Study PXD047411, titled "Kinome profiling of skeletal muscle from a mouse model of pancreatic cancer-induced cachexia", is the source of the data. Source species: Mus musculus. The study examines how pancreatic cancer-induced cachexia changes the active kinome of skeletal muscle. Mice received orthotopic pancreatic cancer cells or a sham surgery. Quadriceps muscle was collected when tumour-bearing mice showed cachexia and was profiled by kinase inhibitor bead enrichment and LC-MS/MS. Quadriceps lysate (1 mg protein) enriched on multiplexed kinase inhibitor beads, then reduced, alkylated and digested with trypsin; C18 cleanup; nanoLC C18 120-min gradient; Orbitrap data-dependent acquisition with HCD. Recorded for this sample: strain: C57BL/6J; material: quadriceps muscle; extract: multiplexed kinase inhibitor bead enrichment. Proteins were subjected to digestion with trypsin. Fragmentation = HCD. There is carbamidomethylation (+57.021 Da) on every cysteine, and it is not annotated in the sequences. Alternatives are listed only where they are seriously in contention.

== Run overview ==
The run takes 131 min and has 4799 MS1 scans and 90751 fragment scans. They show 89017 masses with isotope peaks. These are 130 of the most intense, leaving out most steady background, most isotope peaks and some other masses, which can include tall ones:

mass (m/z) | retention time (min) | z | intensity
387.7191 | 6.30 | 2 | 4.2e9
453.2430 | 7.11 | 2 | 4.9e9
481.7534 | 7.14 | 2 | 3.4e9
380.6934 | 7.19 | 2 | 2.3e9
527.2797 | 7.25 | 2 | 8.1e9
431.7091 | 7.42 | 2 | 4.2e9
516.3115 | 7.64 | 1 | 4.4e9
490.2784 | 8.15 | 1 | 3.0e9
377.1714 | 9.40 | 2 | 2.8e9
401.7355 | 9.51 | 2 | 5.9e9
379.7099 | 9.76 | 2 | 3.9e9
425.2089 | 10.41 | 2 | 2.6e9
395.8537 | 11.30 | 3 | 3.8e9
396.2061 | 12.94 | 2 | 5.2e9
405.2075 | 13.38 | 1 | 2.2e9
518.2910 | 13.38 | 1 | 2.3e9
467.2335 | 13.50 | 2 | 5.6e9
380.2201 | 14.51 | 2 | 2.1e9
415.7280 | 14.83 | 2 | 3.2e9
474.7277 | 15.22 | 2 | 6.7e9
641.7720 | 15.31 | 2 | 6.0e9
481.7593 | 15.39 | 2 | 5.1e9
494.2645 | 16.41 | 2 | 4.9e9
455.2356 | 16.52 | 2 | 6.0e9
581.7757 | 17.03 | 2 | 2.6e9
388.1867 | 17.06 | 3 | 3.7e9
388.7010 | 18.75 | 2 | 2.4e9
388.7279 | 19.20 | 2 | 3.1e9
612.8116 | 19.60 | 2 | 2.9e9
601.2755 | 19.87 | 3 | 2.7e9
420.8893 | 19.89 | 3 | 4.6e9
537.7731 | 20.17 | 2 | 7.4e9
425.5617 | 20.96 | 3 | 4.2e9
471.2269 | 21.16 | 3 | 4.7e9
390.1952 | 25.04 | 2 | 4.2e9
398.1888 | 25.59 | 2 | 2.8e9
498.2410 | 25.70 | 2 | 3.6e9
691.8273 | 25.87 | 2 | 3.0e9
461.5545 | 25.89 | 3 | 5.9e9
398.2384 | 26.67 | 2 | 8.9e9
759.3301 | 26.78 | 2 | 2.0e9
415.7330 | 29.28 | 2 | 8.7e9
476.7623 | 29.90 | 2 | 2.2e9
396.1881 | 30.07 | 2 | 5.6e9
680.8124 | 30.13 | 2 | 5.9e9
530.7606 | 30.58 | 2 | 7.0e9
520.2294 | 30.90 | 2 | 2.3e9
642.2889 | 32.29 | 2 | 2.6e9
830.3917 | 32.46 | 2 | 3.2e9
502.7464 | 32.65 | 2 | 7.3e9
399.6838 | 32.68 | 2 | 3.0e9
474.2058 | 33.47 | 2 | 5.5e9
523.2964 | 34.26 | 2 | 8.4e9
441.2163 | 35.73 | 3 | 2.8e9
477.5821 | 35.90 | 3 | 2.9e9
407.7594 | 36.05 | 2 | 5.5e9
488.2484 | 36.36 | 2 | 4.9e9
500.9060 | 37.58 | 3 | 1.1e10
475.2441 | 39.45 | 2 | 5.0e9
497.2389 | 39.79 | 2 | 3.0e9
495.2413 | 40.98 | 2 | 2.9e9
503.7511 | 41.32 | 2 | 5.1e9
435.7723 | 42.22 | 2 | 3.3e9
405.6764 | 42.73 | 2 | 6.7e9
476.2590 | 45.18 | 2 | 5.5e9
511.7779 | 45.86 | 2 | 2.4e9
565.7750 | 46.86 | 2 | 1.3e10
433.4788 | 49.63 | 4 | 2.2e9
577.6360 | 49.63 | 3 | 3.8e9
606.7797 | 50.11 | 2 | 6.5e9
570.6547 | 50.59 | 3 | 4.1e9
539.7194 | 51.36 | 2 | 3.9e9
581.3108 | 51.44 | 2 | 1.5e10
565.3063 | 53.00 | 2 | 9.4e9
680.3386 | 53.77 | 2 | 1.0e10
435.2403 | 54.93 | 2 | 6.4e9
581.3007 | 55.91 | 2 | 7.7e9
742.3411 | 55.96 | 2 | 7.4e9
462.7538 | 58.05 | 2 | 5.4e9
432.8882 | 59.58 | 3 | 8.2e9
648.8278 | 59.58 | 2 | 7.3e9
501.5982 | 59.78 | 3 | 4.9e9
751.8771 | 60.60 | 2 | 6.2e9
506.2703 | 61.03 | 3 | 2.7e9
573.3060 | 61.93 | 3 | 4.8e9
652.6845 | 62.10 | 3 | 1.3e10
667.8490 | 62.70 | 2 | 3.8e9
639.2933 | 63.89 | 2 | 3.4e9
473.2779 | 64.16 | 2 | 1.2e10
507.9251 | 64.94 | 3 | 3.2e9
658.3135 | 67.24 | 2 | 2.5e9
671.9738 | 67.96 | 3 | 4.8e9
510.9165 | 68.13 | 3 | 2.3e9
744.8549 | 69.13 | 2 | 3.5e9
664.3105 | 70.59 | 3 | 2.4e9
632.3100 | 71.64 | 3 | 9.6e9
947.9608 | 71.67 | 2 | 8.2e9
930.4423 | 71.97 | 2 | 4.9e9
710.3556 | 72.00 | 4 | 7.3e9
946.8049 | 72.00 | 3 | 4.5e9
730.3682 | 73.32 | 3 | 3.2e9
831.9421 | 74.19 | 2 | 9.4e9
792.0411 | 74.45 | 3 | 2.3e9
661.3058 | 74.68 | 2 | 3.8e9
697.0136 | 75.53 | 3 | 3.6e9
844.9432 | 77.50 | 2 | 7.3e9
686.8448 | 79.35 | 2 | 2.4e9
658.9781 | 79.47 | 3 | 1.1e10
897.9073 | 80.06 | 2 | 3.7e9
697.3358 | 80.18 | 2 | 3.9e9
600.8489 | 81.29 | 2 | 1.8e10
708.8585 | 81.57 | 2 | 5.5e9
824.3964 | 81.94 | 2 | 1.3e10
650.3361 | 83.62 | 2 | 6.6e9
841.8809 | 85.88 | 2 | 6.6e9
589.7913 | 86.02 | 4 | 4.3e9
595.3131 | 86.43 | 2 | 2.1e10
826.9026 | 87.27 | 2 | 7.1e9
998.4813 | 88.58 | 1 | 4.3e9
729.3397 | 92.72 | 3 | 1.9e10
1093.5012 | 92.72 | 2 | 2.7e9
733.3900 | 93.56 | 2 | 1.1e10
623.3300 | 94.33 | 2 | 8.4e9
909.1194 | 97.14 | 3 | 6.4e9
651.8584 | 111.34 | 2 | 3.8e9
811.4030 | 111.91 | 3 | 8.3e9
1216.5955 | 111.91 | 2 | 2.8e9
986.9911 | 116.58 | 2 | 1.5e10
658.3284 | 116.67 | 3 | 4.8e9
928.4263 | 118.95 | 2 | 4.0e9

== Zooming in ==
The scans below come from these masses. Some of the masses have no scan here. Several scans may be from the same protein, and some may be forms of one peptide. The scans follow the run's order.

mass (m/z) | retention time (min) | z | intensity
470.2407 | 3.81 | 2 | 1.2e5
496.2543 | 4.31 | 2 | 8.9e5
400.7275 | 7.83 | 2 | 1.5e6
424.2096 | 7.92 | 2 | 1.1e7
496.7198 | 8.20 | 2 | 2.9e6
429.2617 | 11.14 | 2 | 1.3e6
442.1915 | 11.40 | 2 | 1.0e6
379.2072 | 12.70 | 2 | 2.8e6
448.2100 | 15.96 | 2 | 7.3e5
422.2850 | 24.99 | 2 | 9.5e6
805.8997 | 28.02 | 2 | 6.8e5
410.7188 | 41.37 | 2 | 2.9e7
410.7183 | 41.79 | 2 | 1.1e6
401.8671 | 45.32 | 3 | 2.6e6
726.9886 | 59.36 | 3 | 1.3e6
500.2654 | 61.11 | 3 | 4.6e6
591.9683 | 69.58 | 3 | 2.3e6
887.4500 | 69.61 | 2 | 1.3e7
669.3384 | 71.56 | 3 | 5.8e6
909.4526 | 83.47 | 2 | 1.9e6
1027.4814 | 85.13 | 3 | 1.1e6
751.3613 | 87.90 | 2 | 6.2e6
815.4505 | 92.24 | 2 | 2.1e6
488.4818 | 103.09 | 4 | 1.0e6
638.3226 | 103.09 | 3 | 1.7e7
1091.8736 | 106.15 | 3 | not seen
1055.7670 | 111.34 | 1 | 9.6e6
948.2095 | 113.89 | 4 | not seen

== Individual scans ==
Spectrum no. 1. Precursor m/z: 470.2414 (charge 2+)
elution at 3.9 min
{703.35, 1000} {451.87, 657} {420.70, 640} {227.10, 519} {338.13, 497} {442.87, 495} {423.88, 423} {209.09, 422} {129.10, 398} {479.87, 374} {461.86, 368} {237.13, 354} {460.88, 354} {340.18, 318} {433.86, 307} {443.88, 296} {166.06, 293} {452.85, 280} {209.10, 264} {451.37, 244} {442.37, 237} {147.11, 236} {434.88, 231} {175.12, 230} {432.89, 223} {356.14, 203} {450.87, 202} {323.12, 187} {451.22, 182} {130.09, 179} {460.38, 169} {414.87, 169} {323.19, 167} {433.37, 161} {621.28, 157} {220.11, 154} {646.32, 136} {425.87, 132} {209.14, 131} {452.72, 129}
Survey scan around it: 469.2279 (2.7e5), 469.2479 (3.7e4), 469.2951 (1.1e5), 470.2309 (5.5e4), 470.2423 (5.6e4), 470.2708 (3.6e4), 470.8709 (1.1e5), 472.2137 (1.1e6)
Proposed peptides:
- VHGGAGSAQR (prob. 90%)
Labelled peaks: 175.12 = y1, 646.32 = y7, 703.35 = y8, 420.70 = y9^2+, 237.13 = b2, 209.14 = a2

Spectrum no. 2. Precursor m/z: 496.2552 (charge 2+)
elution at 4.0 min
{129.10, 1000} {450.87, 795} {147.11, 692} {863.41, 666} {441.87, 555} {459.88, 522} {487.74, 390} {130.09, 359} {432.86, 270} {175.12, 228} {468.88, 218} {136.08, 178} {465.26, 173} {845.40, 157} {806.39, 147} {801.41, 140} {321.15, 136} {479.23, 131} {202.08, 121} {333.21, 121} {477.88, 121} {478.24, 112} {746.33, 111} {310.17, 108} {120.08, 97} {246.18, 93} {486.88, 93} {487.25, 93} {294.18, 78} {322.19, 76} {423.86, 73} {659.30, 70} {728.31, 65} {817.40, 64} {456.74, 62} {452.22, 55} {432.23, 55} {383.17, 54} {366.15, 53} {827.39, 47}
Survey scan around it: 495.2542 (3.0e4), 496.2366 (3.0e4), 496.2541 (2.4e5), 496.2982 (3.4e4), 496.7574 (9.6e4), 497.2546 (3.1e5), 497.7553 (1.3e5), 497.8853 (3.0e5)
Proposed peptides:
- KGSEQESVK (prob. 99%)
Labelled peaks: 147.11 = y1, 246.18 = y2, 333.21 = y3, 806.39 = y7, 863.41 = y8, 659.30 = b6, 746.33 = b7, 845.40 = b8, 129.10 = y1-18, 130.09 = y1-17, 728.31 = b7-18, 827.39 = b8-18, 817.40 = a8, 487.25 = p-18^2+, 487.74 = p-17^2+

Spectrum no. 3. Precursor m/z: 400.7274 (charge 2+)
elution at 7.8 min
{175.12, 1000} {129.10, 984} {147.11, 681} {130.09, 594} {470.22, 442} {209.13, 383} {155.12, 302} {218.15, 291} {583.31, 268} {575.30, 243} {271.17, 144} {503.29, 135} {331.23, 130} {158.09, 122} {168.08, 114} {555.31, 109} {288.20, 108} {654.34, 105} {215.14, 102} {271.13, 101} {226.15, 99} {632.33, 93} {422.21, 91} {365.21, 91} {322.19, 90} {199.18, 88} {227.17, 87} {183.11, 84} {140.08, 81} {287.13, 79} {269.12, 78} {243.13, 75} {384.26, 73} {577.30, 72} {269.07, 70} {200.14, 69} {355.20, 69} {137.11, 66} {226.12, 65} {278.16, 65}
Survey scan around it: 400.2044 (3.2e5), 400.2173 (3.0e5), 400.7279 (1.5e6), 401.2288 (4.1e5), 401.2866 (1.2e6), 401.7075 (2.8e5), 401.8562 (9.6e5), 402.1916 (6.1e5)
Proposed peptides:
- KEPDIAK (prob. 25%)
- KEPDAIK (prob. 25%)
- KPEDAIK (prob. 10%)
- KPGEELK (prob. 10%)
Labelled peaks, taking the likeliest candidate: 147.11 = y1, 218.15 = y2, 331.23 = y3, 355.20 = b3, 470.22 = b4, 583.31 = b5, 654.34 = b6, 129.10 = y1-18, 130.09 = y1-17, 200.14 = y2-18, 555.31 = a5

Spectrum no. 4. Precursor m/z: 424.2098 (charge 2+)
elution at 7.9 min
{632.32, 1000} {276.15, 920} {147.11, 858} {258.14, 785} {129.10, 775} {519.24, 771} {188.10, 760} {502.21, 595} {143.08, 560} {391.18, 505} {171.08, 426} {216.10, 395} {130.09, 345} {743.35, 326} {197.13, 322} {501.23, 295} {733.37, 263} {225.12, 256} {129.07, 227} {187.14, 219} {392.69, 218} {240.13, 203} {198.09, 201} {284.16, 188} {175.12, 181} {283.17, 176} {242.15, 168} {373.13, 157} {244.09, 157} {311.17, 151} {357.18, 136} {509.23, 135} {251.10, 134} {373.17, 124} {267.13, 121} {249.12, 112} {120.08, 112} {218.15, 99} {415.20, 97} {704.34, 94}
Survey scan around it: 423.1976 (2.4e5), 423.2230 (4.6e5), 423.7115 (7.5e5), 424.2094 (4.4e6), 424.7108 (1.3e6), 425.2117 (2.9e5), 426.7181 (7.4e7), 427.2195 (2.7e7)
Proposed peptides:
- NTLQDEK (prob. 98%)
Labelled peaks: 147.11 = y1, 276.15 = y2, 391.18 = y3, 519.24 = y4, 632.32 = y5, 733.37 = y6, 216.10 = b2, 129.10 = y1-18, 130.09 = y1-17, 258.14 = y2-18, 373.17 = y3-18, 501.23 = y4-18, 502.21 = y4-17, 198.09 = b2-18, 311.17 = b3-18, 188.10 = a2, 415.20 = p-18^2+, 242.15 = int(LQ), 244.09 = int(QD), 357.18 = int(LQD), 373.13 = int(QDE)

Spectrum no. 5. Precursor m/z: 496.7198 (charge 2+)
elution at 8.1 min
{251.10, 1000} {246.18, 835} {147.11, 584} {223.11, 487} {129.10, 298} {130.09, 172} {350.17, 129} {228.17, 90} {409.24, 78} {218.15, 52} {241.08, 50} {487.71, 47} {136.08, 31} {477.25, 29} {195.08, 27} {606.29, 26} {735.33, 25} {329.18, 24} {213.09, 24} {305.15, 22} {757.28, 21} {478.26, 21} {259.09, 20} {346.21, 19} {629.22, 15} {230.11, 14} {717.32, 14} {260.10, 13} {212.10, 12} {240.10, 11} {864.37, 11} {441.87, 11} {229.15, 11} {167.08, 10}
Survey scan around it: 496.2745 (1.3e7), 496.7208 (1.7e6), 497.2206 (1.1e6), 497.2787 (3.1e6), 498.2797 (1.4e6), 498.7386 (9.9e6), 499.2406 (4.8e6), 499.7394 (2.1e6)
Proposed peptides:
- QEEEMQAK (prob. 99%)
Labelled peaks: 147.11 = y1, 218.15 = y2, 346.21 = y3, 477.25 = y4, 606.29 = y5, 735.33 = y6, 864.37 = y7, 129.10 = y1-18, 130.09 = y1-17, 329.18 = y3-17, 717.32 = y6-18, 240.10 = b2-18, 241.08 = b2-17, 629.22 = b5-18, 757.28 = b6-18, 230.11 = a2, 487.71 = p-18^2+

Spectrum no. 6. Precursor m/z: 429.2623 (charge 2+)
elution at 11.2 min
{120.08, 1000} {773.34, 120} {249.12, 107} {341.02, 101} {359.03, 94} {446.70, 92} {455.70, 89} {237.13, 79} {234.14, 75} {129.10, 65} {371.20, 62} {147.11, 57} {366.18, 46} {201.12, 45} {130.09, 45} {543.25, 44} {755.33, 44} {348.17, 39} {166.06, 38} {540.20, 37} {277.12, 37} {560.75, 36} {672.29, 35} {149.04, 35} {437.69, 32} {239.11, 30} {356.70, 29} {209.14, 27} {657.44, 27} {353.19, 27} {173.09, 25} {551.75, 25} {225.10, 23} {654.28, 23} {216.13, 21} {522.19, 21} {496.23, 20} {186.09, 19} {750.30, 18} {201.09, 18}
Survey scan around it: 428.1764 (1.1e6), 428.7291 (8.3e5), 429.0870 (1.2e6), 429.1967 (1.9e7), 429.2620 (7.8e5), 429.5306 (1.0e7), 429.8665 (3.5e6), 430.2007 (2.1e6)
Proposed peptides: unknown

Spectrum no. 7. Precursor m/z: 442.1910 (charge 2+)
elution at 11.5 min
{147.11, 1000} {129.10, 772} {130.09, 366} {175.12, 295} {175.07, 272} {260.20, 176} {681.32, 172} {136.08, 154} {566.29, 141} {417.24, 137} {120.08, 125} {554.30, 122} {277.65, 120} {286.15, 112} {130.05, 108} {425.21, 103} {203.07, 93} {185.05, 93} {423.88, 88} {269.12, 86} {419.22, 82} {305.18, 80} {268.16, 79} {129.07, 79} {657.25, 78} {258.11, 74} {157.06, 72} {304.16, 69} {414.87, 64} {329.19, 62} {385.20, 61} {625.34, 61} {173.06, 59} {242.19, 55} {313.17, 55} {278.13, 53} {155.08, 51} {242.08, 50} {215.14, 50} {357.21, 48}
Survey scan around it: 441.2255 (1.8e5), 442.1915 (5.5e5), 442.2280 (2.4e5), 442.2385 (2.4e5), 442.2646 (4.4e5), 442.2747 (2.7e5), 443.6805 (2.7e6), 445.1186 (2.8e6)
Proposed peptides:
- DSDFNGTK (prob. 99%)
Labelled peaks: 147.11 = y1, 305.18 = y3, 419.22 = y4, 566.29 = y5, 681.32 = y6, 203.07 = b2, 129.10 = y1-18, 130.09 = y1-17, 185.05 = b2-18, 175.07 = a2, 120.08 = immonium F

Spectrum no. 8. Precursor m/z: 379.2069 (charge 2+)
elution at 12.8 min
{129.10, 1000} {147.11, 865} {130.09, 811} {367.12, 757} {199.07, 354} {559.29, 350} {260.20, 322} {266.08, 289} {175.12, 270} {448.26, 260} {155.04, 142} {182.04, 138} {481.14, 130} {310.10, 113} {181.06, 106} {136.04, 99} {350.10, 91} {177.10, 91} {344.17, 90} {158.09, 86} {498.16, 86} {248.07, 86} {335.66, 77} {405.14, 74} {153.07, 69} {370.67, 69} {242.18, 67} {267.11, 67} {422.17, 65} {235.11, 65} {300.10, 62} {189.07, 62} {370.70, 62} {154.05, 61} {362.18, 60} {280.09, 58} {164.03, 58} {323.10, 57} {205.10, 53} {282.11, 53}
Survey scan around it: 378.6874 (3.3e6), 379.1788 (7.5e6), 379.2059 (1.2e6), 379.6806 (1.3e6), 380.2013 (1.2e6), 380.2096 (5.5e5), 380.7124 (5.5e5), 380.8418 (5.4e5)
Proposed peptides: no confident match

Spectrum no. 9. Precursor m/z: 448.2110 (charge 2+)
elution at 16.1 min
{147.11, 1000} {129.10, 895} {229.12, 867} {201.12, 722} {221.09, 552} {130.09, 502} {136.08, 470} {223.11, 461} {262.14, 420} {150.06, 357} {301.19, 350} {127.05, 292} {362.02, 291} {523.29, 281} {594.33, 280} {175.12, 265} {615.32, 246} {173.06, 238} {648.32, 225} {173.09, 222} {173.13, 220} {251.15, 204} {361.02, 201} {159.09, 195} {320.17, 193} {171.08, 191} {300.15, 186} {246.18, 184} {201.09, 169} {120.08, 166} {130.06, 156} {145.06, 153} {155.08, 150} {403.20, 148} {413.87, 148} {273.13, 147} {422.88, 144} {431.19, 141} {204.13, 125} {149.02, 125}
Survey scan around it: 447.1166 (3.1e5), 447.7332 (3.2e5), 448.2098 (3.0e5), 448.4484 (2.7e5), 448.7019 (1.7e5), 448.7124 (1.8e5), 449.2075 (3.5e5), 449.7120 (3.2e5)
Proposed peptides:
- GDEAGGYVK (prob. 99%)
Labelled peaks: 147.11 = y1, 246.18 = y2, 523.29 = y5, 594.33 = y6, 173.06 = b2, 129.10 = y1-18, 130.09 = y1-17, 145.06 = a2, 136.08 = immonium Y

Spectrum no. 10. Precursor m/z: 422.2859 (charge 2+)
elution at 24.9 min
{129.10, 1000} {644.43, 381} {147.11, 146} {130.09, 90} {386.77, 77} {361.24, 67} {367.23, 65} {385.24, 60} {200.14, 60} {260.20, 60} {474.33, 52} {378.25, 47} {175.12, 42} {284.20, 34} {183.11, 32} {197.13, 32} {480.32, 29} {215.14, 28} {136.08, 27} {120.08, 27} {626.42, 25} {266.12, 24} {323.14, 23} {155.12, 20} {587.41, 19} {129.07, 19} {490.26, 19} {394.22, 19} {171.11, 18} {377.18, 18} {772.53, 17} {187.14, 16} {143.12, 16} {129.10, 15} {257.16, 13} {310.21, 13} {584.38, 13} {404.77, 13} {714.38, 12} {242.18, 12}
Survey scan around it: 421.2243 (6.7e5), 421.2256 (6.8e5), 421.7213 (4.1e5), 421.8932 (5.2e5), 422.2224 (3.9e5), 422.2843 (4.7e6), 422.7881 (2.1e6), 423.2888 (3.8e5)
Proposed peptides:
- KQLLTLK (prob. 99%)
Labelled peaks: 147.11 = y1, 260.20 = y2, 361.24 = y3, 474.33 = y4, 587.41 = y5, 257.16 = b2, 584.38 = b5, 129.10 = y1-18, 130.09 = y1-17, 242.18 = y2-18

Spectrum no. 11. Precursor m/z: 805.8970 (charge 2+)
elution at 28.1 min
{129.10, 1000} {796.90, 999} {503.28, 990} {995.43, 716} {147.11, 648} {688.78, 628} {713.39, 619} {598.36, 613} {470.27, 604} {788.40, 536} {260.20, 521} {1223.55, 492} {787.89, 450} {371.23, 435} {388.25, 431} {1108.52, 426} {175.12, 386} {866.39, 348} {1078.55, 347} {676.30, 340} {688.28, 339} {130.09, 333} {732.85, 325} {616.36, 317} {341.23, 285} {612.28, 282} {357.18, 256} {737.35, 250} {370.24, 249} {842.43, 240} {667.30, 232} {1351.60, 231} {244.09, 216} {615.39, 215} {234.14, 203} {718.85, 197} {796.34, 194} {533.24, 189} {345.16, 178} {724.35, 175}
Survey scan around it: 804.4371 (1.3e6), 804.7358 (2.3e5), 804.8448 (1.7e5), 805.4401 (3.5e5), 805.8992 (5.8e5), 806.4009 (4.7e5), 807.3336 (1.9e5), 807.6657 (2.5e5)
Proposed peptides:
- KIAEKDEEIEQLK with a calcium ion in place of two protons (+37.947 Da) (unlocalised) (prob. 40%)
Labelled peaks: 147.11 = y1, 260.20 = y2, 388.25 = y3, 1223.55 = b10, 612.28 = b10^2+, 1351.60 = b11, 676.30 = b11^2+, 732.85 = b12^2+, 129.10 = y1-18, 130.09 = y1-17, 370.24 = y3-18, 371.23 = y3-17, 667.30 = b11-18^2+, 796.90 = p-18^2+

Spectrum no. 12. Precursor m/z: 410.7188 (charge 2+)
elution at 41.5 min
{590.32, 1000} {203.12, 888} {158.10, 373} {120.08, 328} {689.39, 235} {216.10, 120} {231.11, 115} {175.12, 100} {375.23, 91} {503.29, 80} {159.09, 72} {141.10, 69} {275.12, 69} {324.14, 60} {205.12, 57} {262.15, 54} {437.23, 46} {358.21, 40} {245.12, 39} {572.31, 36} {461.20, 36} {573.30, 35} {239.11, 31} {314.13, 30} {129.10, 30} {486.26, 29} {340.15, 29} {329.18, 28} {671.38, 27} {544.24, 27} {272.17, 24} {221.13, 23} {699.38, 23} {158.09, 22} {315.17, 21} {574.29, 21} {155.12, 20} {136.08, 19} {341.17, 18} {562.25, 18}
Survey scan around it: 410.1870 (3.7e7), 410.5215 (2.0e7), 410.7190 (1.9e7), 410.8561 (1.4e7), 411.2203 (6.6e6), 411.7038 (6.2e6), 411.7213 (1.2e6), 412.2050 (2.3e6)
Proposed peptides:
- MVTEGRK (prob. 80%)
Labelled peaks: 590.32 = y5, 689.39 = y6, 231.11 = b2, 461.20 = b4, 129.10 = y1-18, 572.31 = y5-18, 573.30 = y5-17, 671.38 = y6-18, 203.12 = a2

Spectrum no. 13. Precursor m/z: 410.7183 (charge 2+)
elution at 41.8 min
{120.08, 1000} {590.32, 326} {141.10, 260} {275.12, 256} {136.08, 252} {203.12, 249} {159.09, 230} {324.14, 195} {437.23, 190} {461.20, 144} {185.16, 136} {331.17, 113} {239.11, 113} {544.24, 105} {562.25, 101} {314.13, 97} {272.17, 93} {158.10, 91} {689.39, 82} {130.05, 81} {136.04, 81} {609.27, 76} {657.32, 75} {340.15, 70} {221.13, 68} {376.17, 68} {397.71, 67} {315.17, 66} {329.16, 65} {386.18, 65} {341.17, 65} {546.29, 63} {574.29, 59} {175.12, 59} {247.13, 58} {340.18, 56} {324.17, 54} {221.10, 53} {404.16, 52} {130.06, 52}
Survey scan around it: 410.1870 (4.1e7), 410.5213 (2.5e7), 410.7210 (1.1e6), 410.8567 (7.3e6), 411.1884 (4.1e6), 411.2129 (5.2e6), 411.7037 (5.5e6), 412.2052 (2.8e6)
Proposed peptides:
- MVTEGRK (prob. 90%)
Labelled peaks: 590.32 = y5, 689.39 = y6, 461.20 = b4, 203.12 = a2

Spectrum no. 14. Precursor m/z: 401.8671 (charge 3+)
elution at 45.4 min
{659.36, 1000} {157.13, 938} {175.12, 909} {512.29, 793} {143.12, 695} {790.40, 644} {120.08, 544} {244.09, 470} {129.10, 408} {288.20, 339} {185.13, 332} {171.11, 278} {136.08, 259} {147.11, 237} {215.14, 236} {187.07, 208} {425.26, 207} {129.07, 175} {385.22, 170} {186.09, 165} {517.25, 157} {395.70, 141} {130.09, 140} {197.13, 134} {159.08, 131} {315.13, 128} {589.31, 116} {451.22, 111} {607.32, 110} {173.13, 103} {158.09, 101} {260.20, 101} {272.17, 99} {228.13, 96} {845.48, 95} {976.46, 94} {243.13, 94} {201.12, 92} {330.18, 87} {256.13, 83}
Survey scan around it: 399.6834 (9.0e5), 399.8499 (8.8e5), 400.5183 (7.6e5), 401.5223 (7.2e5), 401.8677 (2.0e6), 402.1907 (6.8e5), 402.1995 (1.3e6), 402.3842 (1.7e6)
Proposed peptides:
- VAGGEMFSHLR (prob. 99%)
Labelled peaks: 175.12 = y1, 288.20 = y2, 425.26 = y3, 512.29 = y4, 659.36 = y5, 330.18 = y5^2+, 790.40 = y6, 395.70 = y6^2+, 976.46 = y8, 517.25 = y9^2+, 171.11 = b2, 228.13 = b3, 158.09 = y1-17, 451.22 = y7-18^2+, 143.12 = a2, 129.07 = int(AG), 159.08 = int(GE-28), 186.09 = int(AGG), 187.07 = int(GE), 244.09 = int(GGE), 315.13 = int(AGGE), 120.08 = immonium F

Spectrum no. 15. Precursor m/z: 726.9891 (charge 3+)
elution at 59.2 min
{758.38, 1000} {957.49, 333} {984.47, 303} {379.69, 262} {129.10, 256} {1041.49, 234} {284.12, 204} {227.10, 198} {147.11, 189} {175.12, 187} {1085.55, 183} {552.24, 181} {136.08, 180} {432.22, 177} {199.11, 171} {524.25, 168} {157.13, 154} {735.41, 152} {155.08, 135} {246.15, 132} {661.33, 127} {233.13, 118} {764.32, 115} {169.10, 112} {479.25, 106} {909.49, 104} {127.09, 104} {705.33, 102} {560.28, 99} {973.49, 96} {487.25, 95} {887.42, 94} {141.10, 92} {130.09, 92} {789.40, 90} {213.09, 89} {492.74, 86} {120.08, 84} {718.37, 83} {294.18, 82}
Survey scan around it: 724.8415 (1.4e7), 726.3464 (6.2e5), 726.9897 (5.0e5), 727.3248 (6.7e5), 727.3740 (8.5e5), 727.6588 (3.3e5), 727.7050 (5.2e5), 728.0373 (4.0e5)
Proposed peptides:
- PYSGFPDASSEGPEPTQGEAR (prob. 99%)
Labelled peaks: 175.12 = y1, 246.15 = y2, 432.22 = y4, 560.28 = y5, 661.33 = y6, 758.38 = y7, 379.69 = y7^2+, 887.42 = y8, 984.47 = y9, 492.74 = y9^2+, 1041.49 = y10, 552.24 = b5, 764.32 = b7, 233.13 = a2, 524.25 = a5, 127.09 = int(GP-28), 155.08 = int(GP), 199.11 = int(PT), 213.09 = int(PD), 227.10 = int(PE), 284.12 = int(PDA), 120.08 = immonium F, 136.08 = immonium Y

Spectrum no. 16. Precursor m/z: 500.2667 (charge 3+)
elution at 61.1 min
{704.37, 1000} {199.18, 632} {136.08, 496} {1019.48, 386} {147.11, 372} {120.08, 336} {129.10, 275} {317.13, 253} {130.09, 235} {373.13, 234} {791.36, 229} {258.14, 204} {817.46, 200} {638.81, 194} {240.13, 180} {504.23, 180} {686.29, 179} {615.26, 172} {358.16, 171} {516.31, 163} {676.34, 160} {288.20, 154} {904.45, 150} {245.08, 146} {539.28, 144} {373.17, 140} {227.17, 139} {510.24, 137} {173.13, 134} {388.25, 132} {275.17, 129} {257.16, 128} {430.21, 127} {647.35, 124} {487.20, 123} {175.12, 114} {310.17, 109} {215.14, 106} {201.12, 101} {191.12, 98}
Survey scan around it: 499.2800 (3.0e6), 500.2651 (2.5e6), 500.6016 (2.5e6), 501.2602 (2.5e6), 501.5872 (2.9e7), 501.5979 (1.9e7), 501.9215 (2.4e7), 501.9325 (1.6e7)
Proposed peptides:
- LLAS[Dehydrated]IDIDHTQYK (prob. 85%)
Labelled peaks: 147.11 = y1, 310.17 = y2, 539.28 = y4, 676.34 = y5, 791.36 = y6, 904.45 = y7, 1019.48 = y8, 510.24 = y8^2+, 227.17 = b2, 129.10 = y1-18, 130.09 = y1-17, 199.18 = a2, 136.08 = immonium Y

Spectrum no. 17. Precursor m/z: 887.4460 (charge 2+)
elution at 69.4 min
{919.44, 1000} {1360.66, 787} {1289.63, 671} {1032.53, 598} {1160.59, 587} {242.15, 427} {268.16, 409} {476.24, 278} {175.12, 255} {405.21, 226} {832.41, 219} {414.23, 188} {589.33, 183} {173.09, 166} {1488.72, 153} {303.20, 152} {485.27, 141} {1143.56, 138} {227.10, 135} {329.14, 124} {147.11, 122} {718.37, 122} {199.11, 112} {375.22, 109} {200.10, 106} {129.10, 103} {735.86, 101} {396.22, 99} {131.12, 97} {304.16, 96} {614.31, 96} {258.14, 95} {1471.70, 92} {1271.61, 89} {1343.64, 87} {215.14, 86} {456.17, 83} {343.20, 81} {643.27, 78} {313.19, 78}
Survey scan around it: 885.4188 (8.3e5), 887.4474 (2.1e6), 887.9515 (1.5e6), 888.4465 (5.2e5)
Proposed peptides:
- ATLQAEQLSNELATER (prob. 99%)
Labelled peaks: 175.12 = y1, 304.16 = y2, 405.21 = y3, 476.24 = y4, 589.33 = y5, 718.37 = y6, 832.41 = y7, 919.44 = y8, 1032.53 = y9, 1160.59 = y10, 1289.63 = y11, 1360.66 = y12, 1488.72 = y13, 173.09 = b2, 414.23 = b4, 485.27 = b5, 614.31 = b6, 1143.56 = y10-17, 1271.61 = y11-18, 1343.64 = y12-17, 1471.70 = y13-17, 735.86 = y13-18^2+, 268.16 = b3-18, 396.22 = b4-18, 200.10 = int(QA), 215.14 = int(TL), 242.15 = int(LQ), 313.19 = int(LQA), 329.14 = int(QAE), 343.20 = int(TLQ)

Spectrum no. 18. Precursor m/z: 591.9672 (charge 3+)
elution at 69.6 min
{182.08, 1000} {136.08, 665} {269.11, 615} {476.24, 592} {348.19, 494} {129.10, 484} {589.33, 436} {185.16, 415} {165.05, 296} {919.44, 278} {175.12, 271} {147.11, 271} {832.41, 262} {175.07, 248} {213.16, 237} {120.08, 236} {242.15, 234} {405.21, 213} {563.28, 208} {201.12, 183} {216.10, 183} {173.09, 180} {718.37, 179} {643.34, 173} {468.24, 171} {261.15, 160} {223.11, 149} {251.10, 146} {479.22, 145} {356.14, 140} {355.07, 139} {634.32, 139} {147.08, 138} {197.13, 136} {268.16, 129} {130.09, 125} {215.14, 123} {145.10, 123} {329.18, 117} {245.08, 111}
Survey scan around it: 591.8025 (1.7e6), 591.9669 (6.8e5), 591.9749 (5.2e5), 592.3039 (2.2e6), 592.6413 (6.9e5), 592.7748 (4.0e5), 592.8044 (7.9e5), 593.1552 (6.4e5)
The same neutral mass as scan 17, in a different charge state and at about the same time. The peaks in common include that scan's b2, y1, y3, y4, y5, y6, y7 and y8.
Proposed peptides:
- ATLQAEQLSNELATER (prob. 99%)
Labelled peaks: 175.12 = y1, 405.21 = y3, 476.24 = y4, 589.33 = y5, 718.37 = y6, 832.41 = y7, 919.44 = y8, 173.09 = b2, 268.16 = b3-18, 145.10 = a2, 329.18 = int(QLS)

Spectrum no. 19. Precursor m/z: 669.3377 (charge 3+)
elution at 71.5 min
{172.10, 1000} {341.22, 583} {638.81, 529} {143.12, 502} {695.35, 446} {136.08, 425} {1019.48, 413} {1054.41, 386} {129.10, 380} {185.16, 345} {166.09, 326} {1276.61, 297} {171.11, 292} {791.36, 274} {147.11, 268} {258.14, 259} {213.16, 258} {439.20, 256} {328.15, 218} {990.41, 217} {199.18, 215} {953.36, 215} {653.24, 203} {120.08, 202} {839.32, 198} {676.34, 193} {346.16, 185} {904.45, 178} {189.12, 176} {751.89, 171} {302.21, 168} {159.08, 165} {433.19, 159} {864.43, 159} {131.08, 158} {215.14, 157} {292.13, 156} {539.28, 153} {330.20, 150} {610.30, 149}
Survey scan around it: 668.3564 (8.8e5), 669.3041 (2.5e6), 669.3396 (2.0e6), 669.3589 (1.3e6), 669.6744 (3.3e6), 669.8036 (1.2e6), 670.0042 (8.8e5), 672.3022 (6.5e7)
Proposed peptides:
- ACEKLLASIDIDHTQYK via the M+1 peak (prob. 90%)
Labelled peaks: 147.11 = y1, 539.28 = y4, 676.34 = y5, 791.36 = y6, 904.45 = y7, 1019.48 = y8, 610.30 = y10^2+, 129.10 = y1-18, 136.08 = immonium Y

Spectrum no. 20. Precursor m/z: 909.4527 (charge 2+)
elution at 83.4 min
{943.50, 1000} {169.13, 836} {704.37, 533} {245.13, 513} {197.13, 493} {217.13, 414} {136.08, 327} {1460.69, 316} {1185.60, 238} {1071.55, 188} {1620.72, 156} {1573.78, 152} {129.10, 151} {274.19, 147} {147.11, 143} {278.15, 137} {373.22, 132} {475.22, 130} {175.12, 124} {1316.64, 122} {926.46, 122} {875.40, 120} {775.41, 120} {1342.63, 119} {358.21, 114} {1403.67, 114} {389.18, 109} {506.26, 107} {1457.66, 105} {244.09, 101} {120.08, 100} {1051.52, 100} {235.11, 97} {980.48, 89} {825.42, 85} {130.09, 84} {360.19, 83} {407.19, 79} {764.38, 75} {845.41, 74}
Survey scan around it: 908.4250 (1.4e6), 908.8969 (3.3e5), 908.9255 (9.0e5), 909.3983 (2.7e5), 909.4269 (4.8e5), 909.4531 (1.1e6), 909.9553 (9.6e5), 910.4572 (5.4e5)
Proposed peptides:
- PFLGSMNQPAAPFSPTR (prob. 99%)
Labelled peaks: 175.12 = y1, 373.22 = y3, 704.37 = y6, 775.41 = y7, 943.50 = y9, 1071.55 = y10, 1185.60 = y11, 1316.64 = y12, 1403.67 = y13, 1460.69 = y14, 1573.78 = y15, 245.13 = b2, 358.21 = b3, 875.40 = b8, 926.46 = y9-17, 217.13 = a2, 235.11 = int(FS), 389.18 = int(LGSM), 120.08 = immonium F

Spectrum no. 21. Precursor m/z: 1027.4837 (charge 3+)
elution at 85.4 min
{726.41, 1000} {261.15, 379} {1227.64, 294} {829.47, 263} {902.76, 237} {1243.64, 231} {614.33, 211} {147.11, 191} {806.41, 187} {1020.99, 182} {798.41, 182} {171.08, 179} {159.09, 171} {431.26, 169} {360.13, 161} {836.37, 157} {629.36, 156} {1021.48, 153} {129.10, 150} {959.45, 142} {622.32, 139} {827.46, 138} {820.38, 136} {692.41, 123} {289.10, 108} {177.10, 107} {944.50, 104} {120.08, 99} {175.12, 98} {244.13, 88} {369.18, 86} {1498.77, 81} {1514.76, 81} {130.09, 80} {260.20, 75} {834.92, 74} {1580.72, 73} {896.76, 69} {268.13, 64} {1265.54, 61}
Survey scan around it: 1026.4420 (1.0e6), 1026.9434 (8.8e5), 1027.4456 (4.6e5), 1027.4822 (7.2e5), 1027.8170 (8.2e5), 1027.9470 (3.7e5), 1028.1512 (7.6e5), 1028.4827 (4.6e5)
Proposed peptides:
- GFP[Oxidation]GPP[Oxidation]GP[Oxidation]DGLPGSMGPP[Oxidation]GTP[Oxidation]SVDHGFLVTR (prob. 35%)
Labelled peaks: 175.12 = y1, 692.41 = y6, 829.47 = y7, 944.50 = y8, 1243.64 = y11, 622.32 = y11^2+, 1514.76 = y14, 806.41 = y15^2+, 834.92 = y16^2+, 1020.99 = y20^2+, 959.45 = y29^3+, 177.10 = a2, 1021.48 = p-18^3+, 268.13 = int(P[Oxidation]GP), 369.18 = int(PP[Oxidation]GT), 120.08 = immonium F

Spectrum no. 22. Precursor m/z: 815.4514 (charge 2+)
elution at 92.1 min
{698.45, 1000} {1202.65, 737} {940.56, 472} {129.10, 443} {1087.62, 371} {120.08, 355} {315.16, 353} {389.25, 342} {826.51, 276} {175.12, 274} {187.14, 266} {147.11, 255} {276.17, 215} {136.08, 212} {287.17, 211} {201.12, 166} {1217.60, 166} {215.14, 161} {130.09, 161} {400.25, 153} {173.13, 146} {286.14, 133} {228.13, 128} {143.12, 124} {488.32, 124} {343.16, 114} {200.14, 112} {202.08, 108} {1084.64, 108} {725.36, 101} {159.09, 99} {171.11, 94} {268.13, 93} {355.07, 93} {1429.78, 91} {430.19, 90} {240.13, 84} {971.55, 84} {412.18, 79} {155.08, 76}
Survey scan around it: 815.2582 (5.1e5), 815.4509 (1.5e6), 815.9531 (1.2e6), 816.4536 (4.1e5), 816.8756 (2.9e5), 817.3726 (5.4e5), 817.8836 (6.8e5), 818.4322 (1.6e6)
Proposed peptides:
- LSGGIDFNQPLVITR (prob. 99%)
Labelled peaks: 175.12 = y1, 276.17 = y2, 389.25 = y3, 488.32 = y4, 698.45 = y6, 826.51 = y7, 940.56 = y8, 1087.62 = y9, 1202.65 = y10, 1429.78 = y13, 201.12 = b2, 315.16 = b4, 240.13 = b3-18, 173.13 = a2, 287.17 = a4, 143.12 = int(GI-28), 171.11 = int(GI), 187.14 = int(IT-28), 202.08 = int(SGG), 215.14 = int(IT), 228.13 = int(GGI), 286.14 = int(GID), 343.16 = int(GGID), 120.08 = immonium F

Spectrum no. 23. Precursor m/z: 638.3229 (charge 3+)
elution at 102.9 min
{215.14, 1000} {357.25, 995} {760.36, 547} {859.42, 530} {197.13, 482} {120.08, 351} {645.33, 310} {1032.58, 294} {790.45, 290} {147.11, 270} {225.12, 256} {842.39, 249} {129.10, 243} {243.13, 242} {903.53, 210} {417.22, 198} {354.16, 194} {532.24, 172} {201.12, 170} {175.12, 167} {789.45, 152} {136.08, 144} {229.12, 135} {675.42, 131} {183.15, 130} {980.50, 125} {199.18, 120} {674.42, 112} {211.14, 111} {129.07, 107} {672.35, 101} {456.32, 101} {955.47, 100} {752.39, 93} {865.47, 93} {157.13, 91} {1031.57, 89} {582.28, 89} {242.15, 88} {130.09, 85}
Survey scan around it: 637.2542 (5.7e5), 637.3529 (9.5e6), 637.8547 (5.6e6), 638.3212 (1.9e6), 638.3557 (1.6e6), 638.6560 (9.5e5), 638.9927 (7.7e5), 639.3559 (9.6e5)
Proposed peptides:
- LQQELDDLVVDLDNQR (prob. 99%)
Labelled peaks: 175.12 = y1, 417.22 = y3, 532.24 = y4, 645.33 = y5, 760.36 = y6, 859.42 = y7, 242.15 = b2, 842.39 = b7, 955.47 = b8, 225.12 = b2-17
Another precursor seems to contribute: EIELDFAVPLK, charge 2, m/z 637.35; its peaks: 147.11 = y1, 243.13 = b2, 357.25 = y3, 456.32 = y4, 674.42 = y6, 789.45 = y7, 1031.57 = y9

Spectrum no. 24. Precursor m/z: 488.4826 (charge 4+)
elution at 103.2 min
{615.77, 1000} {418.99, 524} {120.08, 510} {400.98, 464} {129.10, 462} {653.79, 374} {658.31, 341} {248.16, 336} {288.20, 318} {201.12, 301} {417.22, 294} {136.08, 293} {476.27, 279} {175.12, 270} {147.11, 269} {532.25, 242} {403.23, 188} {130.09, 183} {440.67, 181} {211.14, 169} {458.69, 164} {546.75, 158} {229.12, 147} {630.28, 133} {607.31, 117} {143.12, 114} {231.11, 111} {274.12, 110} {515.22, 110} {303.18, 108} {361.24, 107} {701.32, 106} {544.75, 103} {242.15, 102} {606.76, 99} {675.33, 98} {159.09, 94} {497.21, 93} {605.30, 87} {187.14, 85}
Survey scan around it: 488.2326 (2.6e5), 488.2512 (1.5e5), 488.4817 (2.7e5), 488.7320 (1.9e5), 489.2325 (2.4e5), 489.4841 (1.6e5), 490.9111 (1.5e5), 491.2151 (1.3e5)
Proposed peptides:
- LQQELDDLVVDLDNQR, carrying a potassium ion in place of a proton (+37.956 Da) at an undetermined site (prob. 40%)
Labelled peaks: 175.12 = y1, 303.18 = y2, 417.22 = y3, 532.25 = y4, 242.15 = b2, 515.22 = y4-17

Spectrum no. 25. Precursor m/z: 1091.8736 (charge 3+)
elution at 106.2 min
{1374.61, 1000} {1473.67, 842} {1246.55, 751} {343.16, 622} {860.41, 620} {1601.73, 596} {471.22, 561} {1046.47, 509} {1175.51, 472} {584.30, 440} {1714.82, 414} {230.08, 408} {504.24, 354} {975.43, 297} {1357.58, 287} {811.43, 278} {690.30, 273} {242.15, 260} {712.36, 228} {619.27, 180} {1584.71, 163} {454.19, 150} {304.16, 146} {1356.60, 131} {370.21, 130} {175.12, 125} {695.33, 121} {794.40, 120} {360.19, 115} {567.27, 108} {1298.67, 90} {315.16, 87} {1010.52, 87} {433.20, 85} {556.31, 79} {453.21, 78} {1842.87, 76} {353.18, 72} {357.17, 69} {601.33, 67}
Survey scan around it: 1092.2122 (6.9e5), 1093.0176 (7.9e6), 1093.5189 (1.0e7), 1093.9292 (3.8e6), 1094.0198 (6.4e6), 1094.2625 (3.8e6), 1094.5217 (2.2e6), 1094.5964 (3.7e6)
Proposed peptides:
- NDLQLQVQAESEN[Deamidated]LLDAEERCDQLIKAK via the M+2 peak (prob. 55%)
- NDLQLQVQAESENLLDAEERCDQLIKAK via the M+3 peak (prob. 20%)
- NDLQLQVQAESENLLDAEERCDQ[Deamidated]LIKAK via the M+2 peak (prob. 15%)
Deamidation and a 13C precursor both add about 1 Da.
Labelled peaks, taking the likeliest candidate: 230.08 = b2, 343.16 = b3, 471.22 = b4, 584.30 = b5, 712.36 = b6, 811.43 = b7, 1010.52 = b9, 453.21 = b4-18, 454.19 = b4-17, 567.27 = b5-17, 695.33 = b6-17, 794.40 = b7-17, 315.16 = a3, 556.31 = a5, 357.17 = int(DLQ), 370.21 = int(QLQ)

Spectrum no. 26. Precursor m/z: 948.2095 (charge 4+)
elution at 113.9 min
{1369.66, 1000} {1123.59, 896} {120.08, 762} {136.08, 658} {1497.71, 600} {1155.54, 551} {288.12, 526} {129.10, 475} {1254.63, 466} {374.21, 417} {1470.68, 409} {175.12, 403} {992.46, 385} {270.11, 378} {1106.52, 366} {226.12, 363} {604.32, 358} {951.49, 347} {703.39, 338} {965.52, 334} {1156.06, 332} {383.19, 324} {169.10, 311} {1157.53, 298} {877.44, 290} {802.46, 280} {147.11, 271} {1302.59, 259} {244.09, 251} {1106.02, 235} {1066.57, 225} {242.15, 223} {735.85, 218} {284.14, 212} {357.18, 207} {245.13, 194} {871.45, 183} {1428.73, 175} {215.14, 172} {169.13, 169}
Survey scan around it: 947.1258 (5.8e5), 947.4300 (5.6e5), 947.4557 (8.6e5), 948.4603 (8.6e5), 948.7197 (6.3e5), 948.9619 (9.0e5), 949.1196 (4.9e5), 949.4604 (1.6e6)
Proposed peptides:
- GVSSPVAGPAQPPPWPQPAPWSQPAFYDSSEQIASR (prob. 60%)
Labelled peaks: 175.12 = y1, 877.44 = y8, 992.46 = y9, 1302.59 = y11, 1470.68 = y13, 735.85 = y13^2+, 951.49 = b11, 1428.73 = b15, 226.12 = b3-18, 129.10 = a2, 120.08 = immonium F, 136.08 = immonium Y

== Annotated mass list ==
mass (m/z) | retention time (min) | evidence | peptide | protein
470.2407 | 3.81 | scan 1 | VHGGAGSAQR | Pdlim3
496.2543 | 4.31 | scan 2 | KGSEQESVK | Prkaca
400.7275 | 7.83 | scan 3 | KEPDIAK (only a guess) | -
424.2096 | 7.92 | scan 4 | NTLQDEK | Myh11
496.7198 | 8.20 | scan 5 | QEEEMQAK | Myh11
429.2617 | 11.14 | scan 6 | unknown | -
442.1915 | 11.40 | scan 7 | DSDFNGTK | Myh11
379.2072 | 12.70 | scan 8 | unknown | -
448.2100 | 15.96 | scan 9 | GDEAGGYVK | Stac3
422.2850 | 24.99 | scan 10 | KQLLTLK | Eprs1 (or a close relative)
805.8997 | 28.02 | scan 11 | KIAEKDEEIEQLK, carrying a calcium ion in place of two protons (+37.947 Da) at an undetermined site (only a guess) | Myh3, if the peptide is right
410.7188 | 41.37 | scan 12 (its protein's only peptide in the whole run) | MVTEGRK (uncertain) | Zrsr2, if the peptide is right (rests on one peptide)
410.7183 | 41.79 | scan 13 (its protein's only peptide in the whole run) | MVTEGRK | Zrsr2 (rests on one peptide)
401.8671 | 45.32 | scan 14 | VAGGEMFSHLR | Prkaca
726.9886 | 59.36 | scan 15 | PYSGFPDASSEGPEPTQGEAR | Cavin1
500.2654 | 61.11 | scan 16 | LLAS[Dehydrated]IDIDHTQYK | Myh3
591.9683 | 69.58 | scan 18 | ATLQAEQLSNELATER | Myh11
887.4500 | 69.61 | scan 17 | ATLQAEQLSNELATER | Myh11
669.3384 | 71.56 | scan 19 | ACEKLLASIDIDHTQYK via the M+1 peak | Myh3
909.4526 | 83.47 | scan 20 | PFLGSMNQPAAPFSPTR | Synpo2
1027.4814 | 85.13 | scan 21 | GFP[Oxidation]GPP[Oxidation]GP[Oxidation]DGLPGSMGPP[Oxidation]GTP[Oxidation]SVDHGFLVTR (only a guess) | Col4a1, if the peptide is right
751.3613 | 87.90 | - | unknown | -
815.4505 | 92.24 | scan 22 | LSGGIDFNQPLVITR | Pdlim3
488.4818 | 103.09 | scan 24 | LQQELDDLVVDLDNQR with a potassium ion in place of a proton (+37.956 Da) (unlocalised) (only a guess) | Myh11, if the peptide is right
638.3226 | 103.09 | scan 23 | LQQELDDLVVDLDNQR | Myh11
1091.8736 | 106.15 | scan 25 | NDLQLQVQAESEN[Deamidated]LLDAEERCDQLIKAK via the M+2 peak (uncertain) | Myh3
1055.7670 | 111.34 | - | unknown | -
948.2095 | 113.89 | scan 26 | GVSSPVAGPAQPPPWPQPAPWSQPAFYDSSEQIASR (uncertain) | Synpo2, if the peptide is right

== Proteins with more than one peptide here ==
- Scans 1 and 22: 2 peptides of PDZ and LIM domain protein 3 (Pdlim3, A0A1B0GSX6). These scans cover residues 17-31 and 281-290 of its 364 residues.
- Scans 2 and 14: 2 peptides of cAMP-dependent protein kinase catalytic subunit alpha (Prkaca, P05132). These scans cover residues 9-17 and 124-134 of its 351 residues.
- Scans 4, 5, 7, 17, 18 and 23: 5 peptides of Myosin-11 (Myh11, O08638). These scans cover residues 850-857, 1425-1440, 1725-1731, 1762-1777 and 1962-1969 of its 1972 residues. Scan 24 may belong here too.
- Scans 16, 19 and 25: 3 peptides of Myosin-3 (Myh3, P13541). These scans cover residues 742-758 and 886-913 of its 1940 residues. Scan 11 may belong here too.